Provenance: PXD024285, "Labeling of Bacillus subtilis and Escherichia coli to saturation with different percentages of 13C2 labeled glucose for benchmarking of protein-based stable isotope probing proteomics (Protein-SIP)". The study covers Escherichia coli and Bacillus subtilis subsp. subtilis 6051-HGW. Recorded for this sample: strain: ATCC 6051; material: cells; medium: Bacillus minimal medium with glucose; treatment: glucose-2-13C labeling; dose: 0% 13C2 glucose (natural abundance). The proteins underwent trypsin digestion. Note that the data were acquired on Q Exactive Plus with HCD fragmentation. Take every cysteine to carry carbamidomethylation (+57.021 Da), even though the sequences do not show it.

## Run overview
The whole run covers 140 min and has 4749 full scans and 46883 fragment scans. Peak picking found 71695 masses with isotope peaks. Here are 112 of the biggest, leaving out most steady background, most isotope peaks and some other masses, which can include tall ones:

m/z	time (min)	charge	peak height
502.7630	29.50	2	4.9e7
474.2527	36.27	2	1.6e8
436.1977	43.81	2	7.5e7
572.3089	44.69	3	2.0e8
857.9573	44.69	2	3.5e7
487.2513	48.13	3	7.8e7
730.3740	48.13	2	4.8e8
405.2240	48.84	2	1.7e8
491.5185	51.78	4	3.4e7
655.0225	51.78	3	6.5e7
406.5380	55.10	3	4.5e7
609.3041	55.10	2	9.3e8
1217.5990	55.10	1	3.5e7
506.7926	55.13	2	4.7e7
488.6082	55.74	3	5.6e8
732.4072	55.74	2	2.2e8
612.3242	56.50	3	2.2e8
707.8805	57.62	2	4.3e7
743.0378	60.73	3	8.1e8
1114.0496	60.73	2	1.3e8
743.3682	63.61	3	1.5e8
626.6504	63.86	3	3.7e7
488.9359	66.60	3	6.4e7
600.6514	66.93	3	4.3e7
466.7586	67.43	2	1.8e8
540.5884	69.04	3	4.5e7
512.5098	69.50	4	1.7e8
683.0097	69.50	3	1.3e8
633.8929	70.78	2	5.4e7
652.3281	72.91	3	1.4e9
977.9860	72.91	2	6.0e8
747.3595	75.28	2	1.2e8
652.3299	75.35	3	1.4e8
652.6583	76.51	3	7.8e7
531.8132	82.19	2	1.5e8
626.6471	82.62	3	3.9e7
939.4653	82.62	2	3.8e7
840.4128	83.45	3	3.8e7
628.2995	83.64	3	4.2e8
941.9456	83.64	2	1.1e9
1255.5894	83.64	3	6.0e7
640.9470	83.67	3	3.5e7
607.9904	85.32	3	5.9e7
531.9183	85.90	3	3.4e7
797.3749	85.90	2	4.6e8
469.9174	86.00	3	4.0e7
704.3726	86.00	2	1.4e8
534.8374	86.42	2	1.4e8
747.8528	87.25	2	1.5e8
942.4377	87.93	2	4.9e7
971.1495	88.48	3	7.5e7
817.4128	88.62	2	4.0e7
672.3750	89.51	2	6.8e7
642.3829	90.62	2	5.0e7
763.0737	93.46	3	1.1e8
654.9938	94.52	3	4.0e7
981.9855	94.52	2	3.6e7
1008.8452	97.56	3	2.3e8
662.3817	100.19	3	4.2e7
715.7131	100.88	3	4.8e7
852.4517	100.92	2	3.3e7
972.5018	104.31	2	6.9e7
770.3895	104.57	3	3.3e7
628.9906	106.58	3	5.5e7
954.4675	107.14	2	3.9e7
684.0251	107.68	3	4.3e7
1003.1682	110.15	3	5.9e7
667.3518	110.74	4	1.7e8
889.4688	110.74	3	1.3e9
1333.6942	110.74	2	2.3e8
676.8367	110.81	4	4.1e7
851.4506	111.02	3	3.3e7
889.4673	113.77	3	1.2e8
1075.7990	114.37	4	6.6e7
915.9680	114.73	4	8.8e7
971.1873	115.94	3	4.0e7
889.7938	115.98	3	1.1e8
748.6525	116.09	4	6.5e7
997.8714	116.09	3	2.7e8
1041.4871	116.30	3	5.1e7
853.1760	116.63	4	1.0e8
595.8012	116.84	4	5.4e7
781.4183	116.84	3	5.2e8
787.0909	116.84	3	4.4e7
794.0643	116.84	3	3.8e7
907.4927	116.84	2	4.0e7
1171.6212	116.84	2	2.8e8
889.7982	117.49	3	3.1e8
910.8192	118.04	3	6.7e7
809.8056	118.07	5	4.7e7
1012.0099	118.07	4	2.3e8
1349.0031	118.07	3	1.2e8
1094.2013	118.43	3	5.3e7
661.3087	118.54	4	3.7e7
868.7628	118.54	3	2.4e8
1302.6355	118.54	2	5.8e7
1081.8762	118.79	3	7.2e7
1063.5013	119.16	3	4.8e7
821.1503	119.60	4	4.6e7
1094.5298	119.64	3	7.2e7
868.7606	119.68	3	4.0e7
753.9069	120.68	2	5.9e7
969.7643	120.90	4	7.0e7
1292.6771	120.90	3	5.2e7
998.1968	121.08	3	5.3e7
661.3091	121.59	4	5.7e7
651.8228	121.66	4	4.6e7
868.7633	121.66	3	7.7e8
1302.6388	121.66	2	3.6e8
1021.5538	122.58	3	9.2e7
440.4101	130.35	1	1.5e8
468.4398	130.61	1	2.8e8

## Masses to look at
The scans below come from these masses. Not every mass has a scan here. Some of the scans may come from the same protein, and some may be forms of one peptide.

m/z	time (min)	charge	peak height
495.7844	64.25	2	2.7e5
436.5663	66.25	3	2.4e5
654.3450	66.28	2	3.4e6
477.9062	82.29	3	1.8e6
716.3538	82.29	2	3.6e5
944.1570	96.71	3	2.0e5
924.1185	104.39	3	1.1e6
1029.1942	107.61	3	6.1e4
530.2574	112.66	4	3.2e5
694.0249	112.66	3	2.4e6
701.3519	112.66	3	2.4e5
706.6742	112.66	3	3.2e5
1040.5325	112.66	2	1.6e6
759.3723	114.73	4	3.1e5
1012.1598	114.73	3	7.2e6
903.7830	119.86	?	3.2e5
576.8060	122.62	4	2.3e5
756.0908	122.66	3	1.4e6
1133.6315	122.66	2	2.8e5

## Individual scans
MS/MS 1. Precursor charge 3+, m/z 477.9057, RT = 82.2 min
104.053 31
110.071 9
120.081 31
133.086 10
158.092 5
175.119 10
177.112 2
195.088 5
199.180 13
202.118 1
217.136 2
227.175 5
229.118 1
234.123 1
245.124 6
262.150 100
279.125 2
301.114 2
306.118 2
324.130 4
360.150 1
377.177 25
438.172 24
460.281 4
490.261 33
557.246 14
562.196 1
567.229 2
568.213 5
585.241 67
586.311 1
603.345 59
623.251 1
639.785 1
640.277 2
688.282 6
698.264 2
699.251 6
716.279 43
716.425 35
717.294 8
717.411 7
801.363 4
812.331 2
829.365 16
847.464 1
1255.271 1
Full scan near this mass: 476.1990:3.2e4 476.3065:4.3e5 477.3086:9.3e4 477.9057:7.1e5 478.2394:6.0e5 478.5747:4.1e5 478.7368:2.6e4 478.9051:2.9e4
Peaks accounted for:
175.119 y1 +R
262.150 y2 +S
377.177 y3 +D
490.261 y4 +L
603.345 y5 +L
716.425 y6 +I
847.464 y7 +M
195.088 b2 +HG
324.130 b3 +E
438.172 b4 +N
585.241 b5 +F
716.279 b6 +M
829.365 b7 +I
158.092 y1-NH3
245.124 y2-NH3
360.150 y3-NH3
306.118 b3-H2O
567.229 b5-H2O
568.213 b5-NH3
698.264 b6-H2O
699.251 b6-NH3
812.331 b7-NH3
557.246 a5
688.282 a6
199.180 internal IL-CO
227.175 internal IL
229.118 internal LD
301.114 internal GEN
104.053 Imm-M
110.071 Imm-H
120.081 Imm-F
Best candidate: HGENFMILLDSR
Confidence in the match: 0.99
From: Small ribosomal subunit protein uS4 (rpsD, P21466)

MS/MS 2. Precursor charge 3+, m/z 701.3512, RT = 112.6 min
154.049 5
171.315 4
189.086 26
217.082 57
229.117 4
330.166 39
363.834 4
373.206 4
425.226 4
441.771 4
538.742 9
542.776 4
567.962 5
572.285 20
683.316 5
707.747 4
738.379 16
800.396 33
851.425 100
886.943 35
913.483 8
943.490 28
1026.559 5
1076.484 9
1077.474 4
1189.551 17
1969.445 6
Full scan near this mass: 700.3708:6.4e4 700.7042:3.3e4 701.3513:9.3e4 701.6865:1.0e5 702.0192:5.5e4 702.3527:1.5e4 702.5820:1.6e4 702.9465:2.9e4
Peaks accounted for:
572.285 y4
800.396 y6 +VE
913.483 y7 +I
1026.559 y8 +L
738.379 y12++
851.425 y14++ +PE
886.943 y15++ +A
943.490 y16++ +L
217.082 b2 +SE
330.166 b3 +L
1076.484 b10
683.316 y5-H2O
189.086 a2
229.117 internal VE
Best candidate: SELAPEINEALIVEFYSR with a sodium ion in place of a proton (+21.982 Da); the site is not settled
Confidence in the match: 0.40
Other contenders: another sequence or form (prob. 0.60)
From: Small ribosomal subunit protein uS4 (rpsD, P21466), if the peptide is right

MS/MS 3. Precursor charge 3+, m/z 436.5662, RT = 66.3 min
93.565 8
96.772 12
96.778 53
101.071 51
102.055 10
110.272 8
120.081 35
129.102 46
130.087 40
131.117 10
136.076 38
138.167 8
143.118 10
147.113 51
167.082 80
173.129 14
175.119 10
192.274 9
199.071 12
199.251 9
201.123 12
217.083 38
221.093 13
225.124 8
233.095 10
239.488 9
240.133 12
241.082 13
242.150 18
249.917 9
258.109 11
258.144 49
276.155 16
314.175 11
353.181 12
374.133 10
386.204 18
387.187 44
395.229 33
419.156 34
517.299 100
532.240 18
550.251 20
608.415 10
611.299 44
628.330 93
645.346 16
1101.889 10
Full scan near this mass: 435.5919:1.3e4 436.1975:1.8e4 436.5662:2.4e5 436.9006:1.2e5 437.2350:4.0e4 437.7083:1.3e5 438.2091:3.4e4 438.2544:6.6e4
Peaks accounted for:
147.113 y1 +K
276.155 y2 +E
517.299 y4 +LQ
201.123 b2 +LS
550.251 b5 +EYG
129.102 y1-H2O
130.087 y1-NH3
258.144 y2-H2O
386.204 y3-H2O
387.187 y3-NH3
628.330 y5-NH3
314.175 y5-H2O++
532.240 b5-H2O
173.129 a2
199.071 internal SE-H2O
217.083 internal SE
221.093 internal YG
242.150 internal LQ
258.109 internal QE
101.071 Imm-Q
102.055 Imm-E
136.076 Imm-Y
Best candidate: LSEYGLQLQEK
Confidence in the match: 0.99
From: Small ribosomal subunit protein uS4 (rpsD, P21466)

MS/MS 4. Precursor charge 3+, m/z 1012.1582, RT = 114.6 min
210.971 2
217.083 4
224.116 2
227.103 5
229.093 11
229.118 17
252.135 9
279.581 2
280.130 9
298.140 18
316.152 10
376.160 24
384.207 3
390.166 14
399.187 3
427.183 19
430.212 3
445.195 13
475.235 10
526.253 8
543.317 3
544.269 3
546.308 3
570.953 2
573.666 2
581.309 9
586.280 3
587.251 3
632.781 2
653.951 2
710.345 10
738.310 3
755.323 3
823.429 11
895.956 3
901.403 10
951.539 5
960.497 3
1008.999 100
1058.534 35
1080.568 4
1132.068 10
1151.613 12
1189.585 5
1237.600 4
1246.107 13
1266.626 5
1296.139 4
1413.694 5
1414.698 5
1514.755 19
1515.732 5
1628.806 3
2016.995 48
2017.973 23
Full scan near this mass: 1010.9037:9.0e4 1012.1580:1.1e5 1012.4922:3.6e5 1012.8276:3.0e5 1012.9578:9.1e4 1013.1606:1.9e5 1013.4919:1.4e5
Peaks accounted for:
581.309 y5
710.345 y6 +E
823.429 y7 +L
951.539 y8 +K
1080.568 y9 +E
1151.613 y10 +A
1266.626 y11 +D
1413.694 y12 +F
1514.755 y13 +T
895.956 y15++ +YL
2016.995 y17 +PE
1008.999 y17++
1058.534 y18++ +V
1132.068 y19++ +F
1246.107 y21++ +NN
217.083 b2 +ES
316.152 b3 +V
445.195 b4 +E
544.269 b5 +V
1237.600 y21-NH3++
298.140 b3-H2O
427.183 b4-H2O
526.253 b5-H2O
755.323 b7-NH3
901.403 b8-H2O
227.103 internal PE
229.093 internal NN
229.118 internal VE
376.160 internal NNF
390.166 internal PEY
1414.698 y12 iso1
Best candidate: ESVEVNNFVPEYLTFDAEKLEGTFTR
Confidence in the match: 0.99
From: Small ribosomal subunit protein uS4 (rpsD, P21466)

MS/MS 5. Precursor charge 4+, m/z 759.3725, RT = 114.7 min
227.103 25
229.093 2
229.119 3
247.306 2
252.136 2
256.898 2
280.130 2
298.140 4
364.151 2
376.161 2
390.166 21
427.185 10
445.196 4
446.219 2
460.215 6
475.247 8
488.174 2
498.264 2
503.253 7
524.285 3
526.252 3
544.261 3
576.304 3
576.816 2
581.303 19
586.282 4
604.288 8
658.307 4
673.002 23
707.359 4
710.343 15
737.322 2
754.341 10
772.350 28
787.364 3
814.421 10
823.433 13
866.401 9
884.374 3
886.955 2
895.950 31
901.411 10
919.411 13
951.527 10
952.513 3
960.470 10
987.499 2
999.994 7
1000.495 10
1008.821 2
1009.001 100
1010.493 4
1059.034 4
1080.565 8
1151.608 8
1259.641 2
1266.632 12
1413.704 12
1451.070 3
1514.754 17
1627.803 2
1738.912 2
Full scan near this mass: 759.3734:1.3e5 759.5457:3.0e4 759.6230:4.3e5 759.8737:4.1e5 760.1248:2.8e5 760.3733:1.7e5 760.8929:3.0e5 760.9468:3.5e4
The same neutral mass as scan 4, in a different charge state and at about the same time. The peaks in common include scan 4's y8, y9, y10, y11, y12, y13, y15++ and y17++.
Peaks accounted for:
524.285 y4
581.303 y5 +G
710.343 y6 +E
823.433 y7 +L
951.527 y8 +K
1080.565 y9 +E
1151.608 y10 +A
576.304 y10++
1266.632 y11 +D
1413.704 y12 +F
707.359 y12++
1514.754 y13 +T
814.421 y14++ +L
895.950 y15++ +Y
960.470 y16++ +E
1009.001 y17++ +P
673.002 y17+++
445.196 b4
544.261 b5 +V
658.307 b6 +N
772.350 b7 +N
919.411 b8 +F
886.955 y15-H2O++
999.994 y17-H2O++
1000.495 y17-NH3++
298.140 b3-H2O
427.185 b4-H2O
526.252 b5-H2O
754.341 b7-H2O
901.411 b8-H2O
227.103 internal PE
229.093 internal NN
229.119 internal VE
364.151 internal TFD
376.161 internal NNF
390.166 internal PEY
503.253 internal PEYL
Best candidate: ESVEVNNFVPEYLTFDAEKLEGTFTR
Confidence in the match: 0.99
From: Small ribosomal subunit protein uS4 (rpsD, P21466)

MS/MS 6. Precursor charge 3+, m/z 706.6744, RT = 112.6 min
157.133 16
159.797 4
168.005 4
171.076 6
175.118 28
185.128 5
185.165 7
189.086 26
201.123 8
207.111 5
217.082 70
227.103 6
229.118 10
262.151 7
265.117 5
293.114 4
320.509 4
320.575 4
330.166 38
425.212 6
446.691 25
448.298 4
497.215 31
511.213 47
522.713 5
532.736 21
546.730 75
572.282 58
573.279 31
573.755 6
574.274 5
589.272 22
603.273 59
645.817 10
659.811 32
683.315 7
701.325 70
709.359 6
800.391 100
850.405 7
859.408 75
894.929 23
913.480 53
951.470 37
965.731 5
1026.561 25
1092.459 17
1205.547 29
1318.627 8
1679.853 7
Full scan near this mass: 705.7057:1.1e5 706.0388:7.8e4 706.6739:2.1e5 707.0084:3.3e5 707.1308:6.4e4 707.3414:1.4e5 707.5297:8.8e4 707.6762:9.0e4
Peaks accounted for:
175.118 y1 +R
262.151 y2 +S
425.212 y3 +Y
572.282 y4 +F
701.325 y5 +E
800.391 y6 +V
913.480 y7 +I
1026.561 y8 +L
859.408 y14++
894.929 y15++ +A
951.470 y16++ +L
217.082 b2 +SE
330.166 b3 +L
1092.459 b10
1205.547 b11 +L
1318.627 b12 +I
683.315 y5-H2O
850.405 y14-H2O++
189.086 a2
157.133 internal LA-CO
185.128 internal LA
201.123 internal VE-CO
229.118 internal VE
Best candidate: SELAPEINEALIVEFYSR with a calcium ion in place of two protons (+37.947 Da) (unlocalised)
Confidence in the match: 0.90
From: Small ribosomal subunit protein uS4 (rpsD, P21466)

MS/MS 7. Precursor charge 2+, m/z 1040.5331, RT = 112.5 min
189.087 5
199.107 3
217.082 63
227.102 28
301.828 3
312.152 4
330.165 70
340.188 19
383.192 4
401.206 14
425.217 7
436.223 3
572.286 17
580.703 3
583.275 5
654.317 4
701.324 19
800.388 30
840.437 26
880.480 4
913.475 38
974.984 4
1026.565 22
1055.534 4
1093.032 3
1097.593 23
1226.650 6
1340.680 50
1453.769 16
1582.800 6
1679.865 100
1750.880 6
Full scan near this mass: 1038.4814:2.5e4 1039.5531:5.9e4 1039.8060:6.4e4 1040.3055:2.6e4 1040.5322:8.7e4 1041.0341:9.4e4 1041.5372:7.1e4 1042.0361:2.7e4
Against scan 6, the neutral mass is about 37.95 Da lighter. Recurring here: that scan's b2, b3, y3, y4, y5, y6, y7 and y8. Shifted by that mass, divided by the ion's charge: scan 6's y14++ to 840.437.
Peaks accounted for:
425.217 y3 +YSR
572.286 y4 +F
701.324 y5 +E
800.388 y6 +V
913.475 y7 +I
1026.565 y8 +L
1097.593 y9 +A
1226.650 y10 +E
1340.680 y11 +N
1453.769 y12 +I
1582.800 y13 +E
1679.865 y14 +P
840.437 y14++
1750.880 y15 +A
217.082 b2 +SE
330.165 b3 +L
401.206 b4 +A
312.152 b3-H2O
383.192 b4-H2O
189.087 a2
199.107 internal PE-CO
227.102 internal PE
340.188 internal PEI
583.275 internal PEINE
Best candidate: SELAPEINEALIVEFYSR
Confidence in the match: 0.99
From: Small ribosomal subunit protein uS4 (rpsD, P21466)

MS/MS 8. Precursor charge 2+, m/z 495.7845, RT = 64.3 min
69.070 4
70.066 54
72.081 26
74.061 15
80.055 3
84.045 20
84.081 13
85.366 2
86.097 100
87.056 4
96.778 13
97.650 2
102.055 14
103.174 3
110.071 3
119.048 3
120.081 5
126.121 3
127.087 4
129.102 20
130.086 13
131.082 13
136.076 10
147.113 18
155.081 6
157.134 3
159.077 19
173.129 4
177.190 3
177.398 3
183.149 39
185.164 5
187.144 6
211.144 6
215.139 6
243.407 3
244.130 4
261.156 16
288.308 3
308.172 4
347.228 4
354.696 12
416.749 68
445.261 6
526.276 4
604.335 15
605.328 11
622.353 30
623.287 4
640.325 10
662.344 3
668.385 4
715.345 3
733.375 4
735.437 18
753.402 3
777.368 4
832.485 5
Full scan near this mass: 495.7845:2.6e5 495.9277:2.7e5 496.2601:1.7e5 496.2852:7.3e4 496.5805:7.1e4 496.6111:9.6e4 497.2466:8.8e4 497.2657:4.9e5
Peaks accounted for:
147.113 y1 +K
347.228 y3 +TV
622.353 y5 +QF
735.437 y6 +I
832.485 y7 +P
416.749 y7++
445.261 y8++ +G
159.077 b2 +TG
129.102 y1-H2O
130.086 y1-NH3
605.328 y5-NH3
74.061 a1
131.082 a2
127.087 internal GP-CO
155.081 internal GP
183.149 internal PI-CO
211.144 internal PI
70.066 Imm-P
72.081 Imm-V
84.045 Imm-Q-NH3
84.081 Imm-K-NH3
86.097 Imm-L/I
120.081 Imm-F
Best candidate: TGPIQFTVK
Confidence in the match: 0.99
From: SPbeta prophage-derived uncharacterized lipoprotein YonS (yonS, O31942)
Probably mixed in: IGHFANIEETLNK, charge 3, m/z 495.93; its peaks: y2 261.156, b3 308.172, b5 526.276, y6 733.375, b7 753.402

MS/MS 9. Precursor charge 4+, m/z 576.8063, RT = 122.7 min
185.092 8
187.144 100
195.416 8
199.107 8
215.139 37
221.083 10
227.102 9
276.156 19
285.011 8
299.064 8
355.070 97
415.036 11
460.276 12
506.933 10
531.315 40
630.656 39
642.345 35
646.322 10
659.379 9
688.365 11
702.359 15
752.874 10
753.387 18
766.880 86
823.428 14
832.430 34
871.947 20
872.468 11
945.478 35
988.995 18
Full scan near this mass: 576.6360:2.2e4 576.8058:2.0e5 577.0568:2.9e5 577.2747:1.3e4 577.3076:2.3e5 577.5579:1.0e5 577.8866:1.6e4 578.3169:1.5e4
Peaks accounted for:
276.156 y2 +KE
460.276 y4 +AL
531.315 y5 +A
659.379 y6 +Q
832.430 y15++
945.478 y17++ +PE
988.995 y18++ +S
215.139 b2 +IT
642.345 y6-NH3
823.428 y15-H2O++
187.144 a2
185.092 internal SP
199.107 internal PE-CO
227.102 internal PE
Best candidate: ITLSPEGAQLLLEEIQAALKE, carrying a calcium ion in place of two protons (+37.947 Da) at an undetermined site
Confidence in the match: 0.40
Other contenders: another sequence or form (prob. 0.60)
From: Putative transition state regulator Abh (abh, P39758), if the peptide is right

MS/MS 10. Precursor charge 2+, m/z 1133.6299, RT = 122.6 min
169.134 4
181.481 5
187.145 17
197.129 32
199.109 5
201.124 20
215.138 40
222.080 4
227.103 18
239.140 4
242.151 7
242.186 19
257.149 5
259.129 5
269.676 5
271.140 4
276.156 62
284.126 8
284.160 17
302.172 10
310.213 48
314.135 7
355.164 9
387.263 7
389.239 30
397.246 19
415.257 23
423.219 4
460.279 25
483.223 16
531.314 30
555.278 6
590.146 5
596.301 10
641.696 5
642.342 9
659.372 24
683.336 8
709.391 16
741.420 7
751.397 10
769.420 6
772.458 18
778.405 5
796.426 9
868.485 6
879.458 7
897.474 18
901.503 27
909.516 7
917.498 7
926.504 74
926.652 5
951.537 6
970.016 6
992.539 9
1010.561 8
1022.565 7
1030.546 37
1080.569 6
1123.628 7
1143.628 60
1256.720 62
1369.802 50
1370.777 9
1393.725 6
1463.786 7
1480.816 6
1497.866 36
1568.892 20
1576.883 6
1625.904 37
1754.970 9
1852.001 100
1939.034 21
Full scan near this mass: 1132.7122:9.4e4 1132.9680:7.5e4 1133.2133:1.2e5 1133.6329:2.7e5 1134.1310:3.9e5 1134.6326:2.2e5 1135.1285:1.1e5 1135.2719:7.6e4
Peaks accounted for:
276.156 y2 +KE
389.239 y3 +L
460.279 y4 +A
531.314 y5 +A
659.372 y6 +Q
772.458 y7 +I
901.503 y8 +E
1030.546 y9 +E
1143.628 y10 +L
1256.720 y11 +L
1369.802 y12 +L
1497.866 y13 +Q
1568.892 y14 +A
1625.904 y15 +G
1754.970 y16 +E
1852.001 y17 +P
926.504 y17++
1939.034 y18 +S
970.016 y18++
215.138 b2 +IT
415.257 b4 +LS
769.420 b8
897.474 b9 +Q
1010.561 b10 +L
1123.628 b11 +L
259.129 y2-NH3
642.342 y6-NH3
1480.816 y13-NH3
917.498 y17-H2O++
197.129 b2-H2O
310.213 b3-H2O
397.246 b4-H2O
751.397 b8-H2O
879.458 b9-H2O
992.539 b10-H2O
187.145 a2
387.263 a4
741.420 a8
199.109 internal PE-CO
201.124 internal LS
227.103 internal PE
242.151 internal QL
242.186 internal LK
271.140 internal QAA
284.126 internal PEG
284.160 internal TLS-H2O
302.172 internal TLS
314.135 internal SPE
355.164 internal PEGA
483.223 internal PEGAQ
596.301 internal PEGAQL
Best candidate: ITLSPEGAQLLLEEIQAALKE
Confidence in the match: 0.99
From: Putative transition state regulator Abh (abh, P39758)

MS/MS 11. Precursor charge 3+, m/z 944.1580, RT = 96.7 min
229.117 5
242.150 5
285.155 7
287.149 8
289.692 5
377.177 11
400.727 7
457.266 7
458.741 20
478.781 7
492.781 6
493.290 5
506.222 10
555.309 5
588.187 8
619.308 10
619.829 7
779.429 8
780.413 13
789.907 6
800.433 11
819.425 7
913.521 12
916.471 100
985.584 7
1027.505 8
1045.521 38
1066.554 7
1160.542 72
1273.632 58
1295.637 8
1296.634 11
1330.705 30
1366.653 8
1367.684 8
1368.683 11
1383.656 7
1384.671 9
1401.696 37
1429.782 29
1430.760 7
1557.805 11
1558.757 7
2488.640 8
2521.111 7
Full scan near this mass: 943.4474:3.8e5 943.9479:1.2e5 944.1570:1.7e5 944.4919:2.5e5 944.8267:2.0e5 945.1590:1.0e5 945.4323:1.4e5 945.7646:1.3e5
Peaks accounted for:
377.177 y3 +SDR
506.222 y4 +E
619.308 y5 +L
819.425 y7 +SL
916.471 y8 +P
458.741 y8++
1045.521 y9 +E
1160.542 y10 +D
1273.632 y11 +I
1401.696 y12 +Q
1557.805 y14 +GV
800.433 b7
400.727 b7++
913.521 b8 +L
457.266 b8++
492.781 b9++ +A
1330.705 b13
1429.782 b14 +V
779.429 b15++ +Q
1027.505 y9-H2O
1383.656 y12-H2O
1384.671 y12-NH3
287.149 b2-NH3
229.117 internal ID
242.150 internal QL
285.155 internal GVQ
Best candidate: FRPSLAQLATSTGVQIDEPSLLESDR
Confidence in the match: 0.99
From: SPbeta prophage-derived uncharacterized lipoprotein YonS (yonS, O31942)

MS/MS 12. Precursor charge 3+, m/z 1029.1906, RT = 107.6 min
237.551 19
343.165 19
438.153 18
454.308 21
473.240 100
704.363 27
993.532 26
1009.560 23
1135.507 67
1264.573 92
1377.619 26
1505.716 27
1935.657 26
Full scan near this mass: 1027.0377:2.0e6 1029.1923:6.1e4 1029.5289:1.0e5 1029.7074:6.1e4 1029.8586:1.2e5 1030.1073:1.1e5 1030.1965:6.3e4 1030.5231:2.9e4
Peaks accounted for:
704.363 y6
1135.507 y10
1264.573 y11 +E
1505.716 y13 +QI
454.308 b5
1009.560 b10
343.165 internal DVQ
473.240 internal PFID
Best candidate: VIAAVANEQLPFIDVQIESENTSDEVVR
Confidence in the match: 0.60
Other contenders: another sequence or form (prob. 0.40)
From: SPbeta prophage-derived uncharacterized lipoprotein YonS (yonS, O31942), if the peptide is right

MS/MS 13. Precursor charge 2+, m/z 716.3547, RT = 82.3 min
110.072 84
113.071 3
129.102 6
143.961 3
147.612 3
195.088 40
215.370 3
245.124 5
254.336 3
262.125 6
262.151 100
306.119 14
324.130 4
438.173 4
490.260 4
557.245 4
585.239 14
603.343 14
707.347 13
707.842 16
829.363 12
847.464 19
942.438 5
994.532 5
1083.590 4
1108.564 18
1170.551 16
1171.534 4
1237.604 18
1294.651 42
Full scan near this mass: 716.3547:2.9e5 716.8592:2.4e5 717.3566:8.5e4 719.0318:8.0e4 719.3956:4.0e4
Same neutral mass as scan 1, at another charge and at about the same time. Recurring here: that scan's b3, b4, b5, b7, y2, y4, y5 and y7.
Peaks accounted for:
262.151 y2 +SR
490.260 y4 +LD
603.343 y5 +L
847.464 y7 +MI
994.532 y8 +F
1108.564 y9 +N
1237.604 y10 +E
1294.651 y11 +G
195.088 b2 +HG
324.130 b3 +E
438.173 b4 +N
585.239 b5 +F
829.363 b7 +MI
942.438 b8 +L
1170.551 b10 +LD
245.124 y2-NH3
306.119 b3-H2O
557.245 a5
707.347 prec-H2O++
707.842 prec-NH3++
110.072 Imm-H
Best candidate: HGENFMILLDSR
Confidence in the match: 0.99
From: Small ribosomal subunit protein uS4 (rpsD, P21466)

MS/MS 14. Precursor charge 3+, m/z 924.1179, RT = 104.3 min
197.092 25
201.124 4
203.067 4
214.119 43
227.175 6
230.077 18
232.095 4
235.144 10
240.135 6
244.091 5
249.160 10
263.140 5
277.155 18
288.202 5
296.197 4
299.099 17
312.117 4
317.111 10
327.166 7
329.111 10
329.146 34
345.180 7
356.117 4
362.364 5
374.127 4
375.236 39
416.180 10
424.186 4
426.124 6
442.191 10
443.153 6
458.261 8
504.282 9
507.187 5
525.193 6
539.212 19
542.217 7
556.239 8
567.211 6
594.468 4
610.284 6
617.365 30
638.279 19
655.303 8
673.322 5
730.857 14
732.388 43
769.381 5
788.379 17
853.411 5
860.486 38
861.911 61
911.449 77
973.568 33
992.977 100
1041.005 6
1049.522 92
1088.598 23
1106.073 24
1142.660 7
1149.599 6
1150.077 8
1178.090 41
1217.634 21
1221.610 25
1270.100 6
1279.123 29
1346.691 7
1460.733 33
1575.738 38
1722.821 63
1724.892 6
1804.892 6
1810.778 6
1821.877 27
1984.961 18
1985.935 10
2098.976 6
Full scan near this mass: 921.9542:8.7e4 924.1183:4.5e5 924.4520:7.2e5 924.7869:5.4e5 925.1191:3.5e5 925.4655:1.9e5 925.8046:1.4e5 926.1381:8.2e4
Peaks accounted for:
288.202 y2 +IR
375.236 y3 +S
504.282 y4 +E
617.365 y5 +L
732.388 y6 +D
860.486 y7 +K
973.568 y8 +I
1088.598 y9 +D
1217.634 y10 +E
1346.691 y11 +E
1460.733 y12 +N
730.857 y12++
1575.738 y13 +D
788.379 y13++
1722.821 y14 +F
861.911 y14++
1821.877 y15 +V
911.449 y15++
1984.961 y16 +Y
992.977 y16++
1049.522 y17++ +I
1106.073 y18++ +I
1149.599 y19++ +S
1178.090 y20++ +G
1221.610 y21++ +S
1279.123 y22++ +D
214.119 b2 +VN
329.146 b3 +D
416.180 b4 +S
673.322 b7 +GSI
853.411 y14-NH3++
1804.892 y15-NH3
1041.005 y17-NH3++
1270.100 y22-H2O++
197.092 b2-NH3
312.117 b3-NH3
542.217 b6-H2O
655.303 b7-H2O
769.381 b8-NH3
201.124 internal SI
203.067 internal DS
227.175 internal II
230.077 internal ND
232.095 internal SGS
235.144 internal YV-CO
244.091 internal NE
249.160 internal IY-CO
263.140 internal YV
277.155 internal IY
299.099 internal NDS-H2O
317.111 internal NDS
345.180 internal SGSI
Best candidate: VNDSGSIIYVFDNEEDIKDLESIR
Confidence in the match: 0.99
From: SPbeta prophage-derived uncharacterized lipoprotein YonS (yonS, O31942)

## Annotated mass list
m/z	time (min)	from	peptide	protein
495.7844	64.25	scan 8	TGPIQFTVK	yonS
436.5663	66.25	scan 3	LSEYGLQLQEK	rpsD
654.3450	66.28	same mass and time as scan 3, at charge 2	LSEYGLQLQEK	rpsD
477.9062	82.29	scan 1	HGENFMILLDSR	rpsD
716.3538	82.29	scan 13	HGENFMILLDSR	rpsD
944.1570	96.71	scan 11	FRPSLAQLATSTGVQIDEPSLLESDR	yonS
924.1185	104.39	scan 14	VNDSGSIIYVFDNEEDIKDLESIR	yonS
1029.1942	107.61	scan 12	VIAAVANEQLPFIDVQIESENTSDEVVR (uncertain)	yonS, if the peptide is right
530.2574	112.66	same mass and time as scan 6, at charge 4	SELAPEINEALIVEFYSR and a calcium ion in place of two protons (+37.947 Da), position not fixed by the fragments	rpsD
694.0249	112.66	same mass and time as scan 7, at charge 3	SELAPEINEALIVEFYSR	rpsD
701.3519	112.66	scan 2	SELAPEINEALIVEFYSR with a sodium ion in place of a proton (+21.982 Da); the site is not settled (only a guess)	rpsD, if the peptide is right
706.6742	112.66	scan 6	SELAPEINEALIVEFYSR plus a calcium ion in place of two protons (+37.947 Da), site not determined	rpsD
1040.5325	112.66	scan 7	SELAPEINEALIVEFYSR	rpsD
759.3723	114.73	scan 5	ESVEVNNFVPEYLTFDAEKLEGTFTR	rpsD
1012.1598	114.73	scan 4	ESVEVNNFVPEYLTFDAEKLEGTFTR	rpsD
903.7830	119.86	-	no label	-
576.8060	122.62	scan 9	ITLSPEGAQLLLEEIQAALKE and a calcium ion in place of two protons (+37.947 Da), position not fixed by the fragments (only a guess)	abh, if the peptide is right
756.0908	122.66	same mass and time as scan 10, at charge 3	ITLSPEGAQLLLEEIQAALKE	abh
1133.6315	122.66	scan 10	ITLSPEGAQLLLEEIQAALKE	abh

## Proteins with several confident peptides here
- Scans 1, 3, 4, 5, 6, 7 and 13: 4 peptides of Small ribosomal subunit protein uS4 (rpsD, P21466). These scans cover residues 44-54, 82-93, 153-178 and 183-200 of its 200 residues. Scan 2 may belong here too.
- Scans 8, 11 and 14: 3 peptides of SPbeta prophage-derived uncharacterized lipoprotein YonS (yonS, O31942). These scans cover residues 82-90, 120-145 and 154-177 of its 203 residues. Scan 12 may belong here too.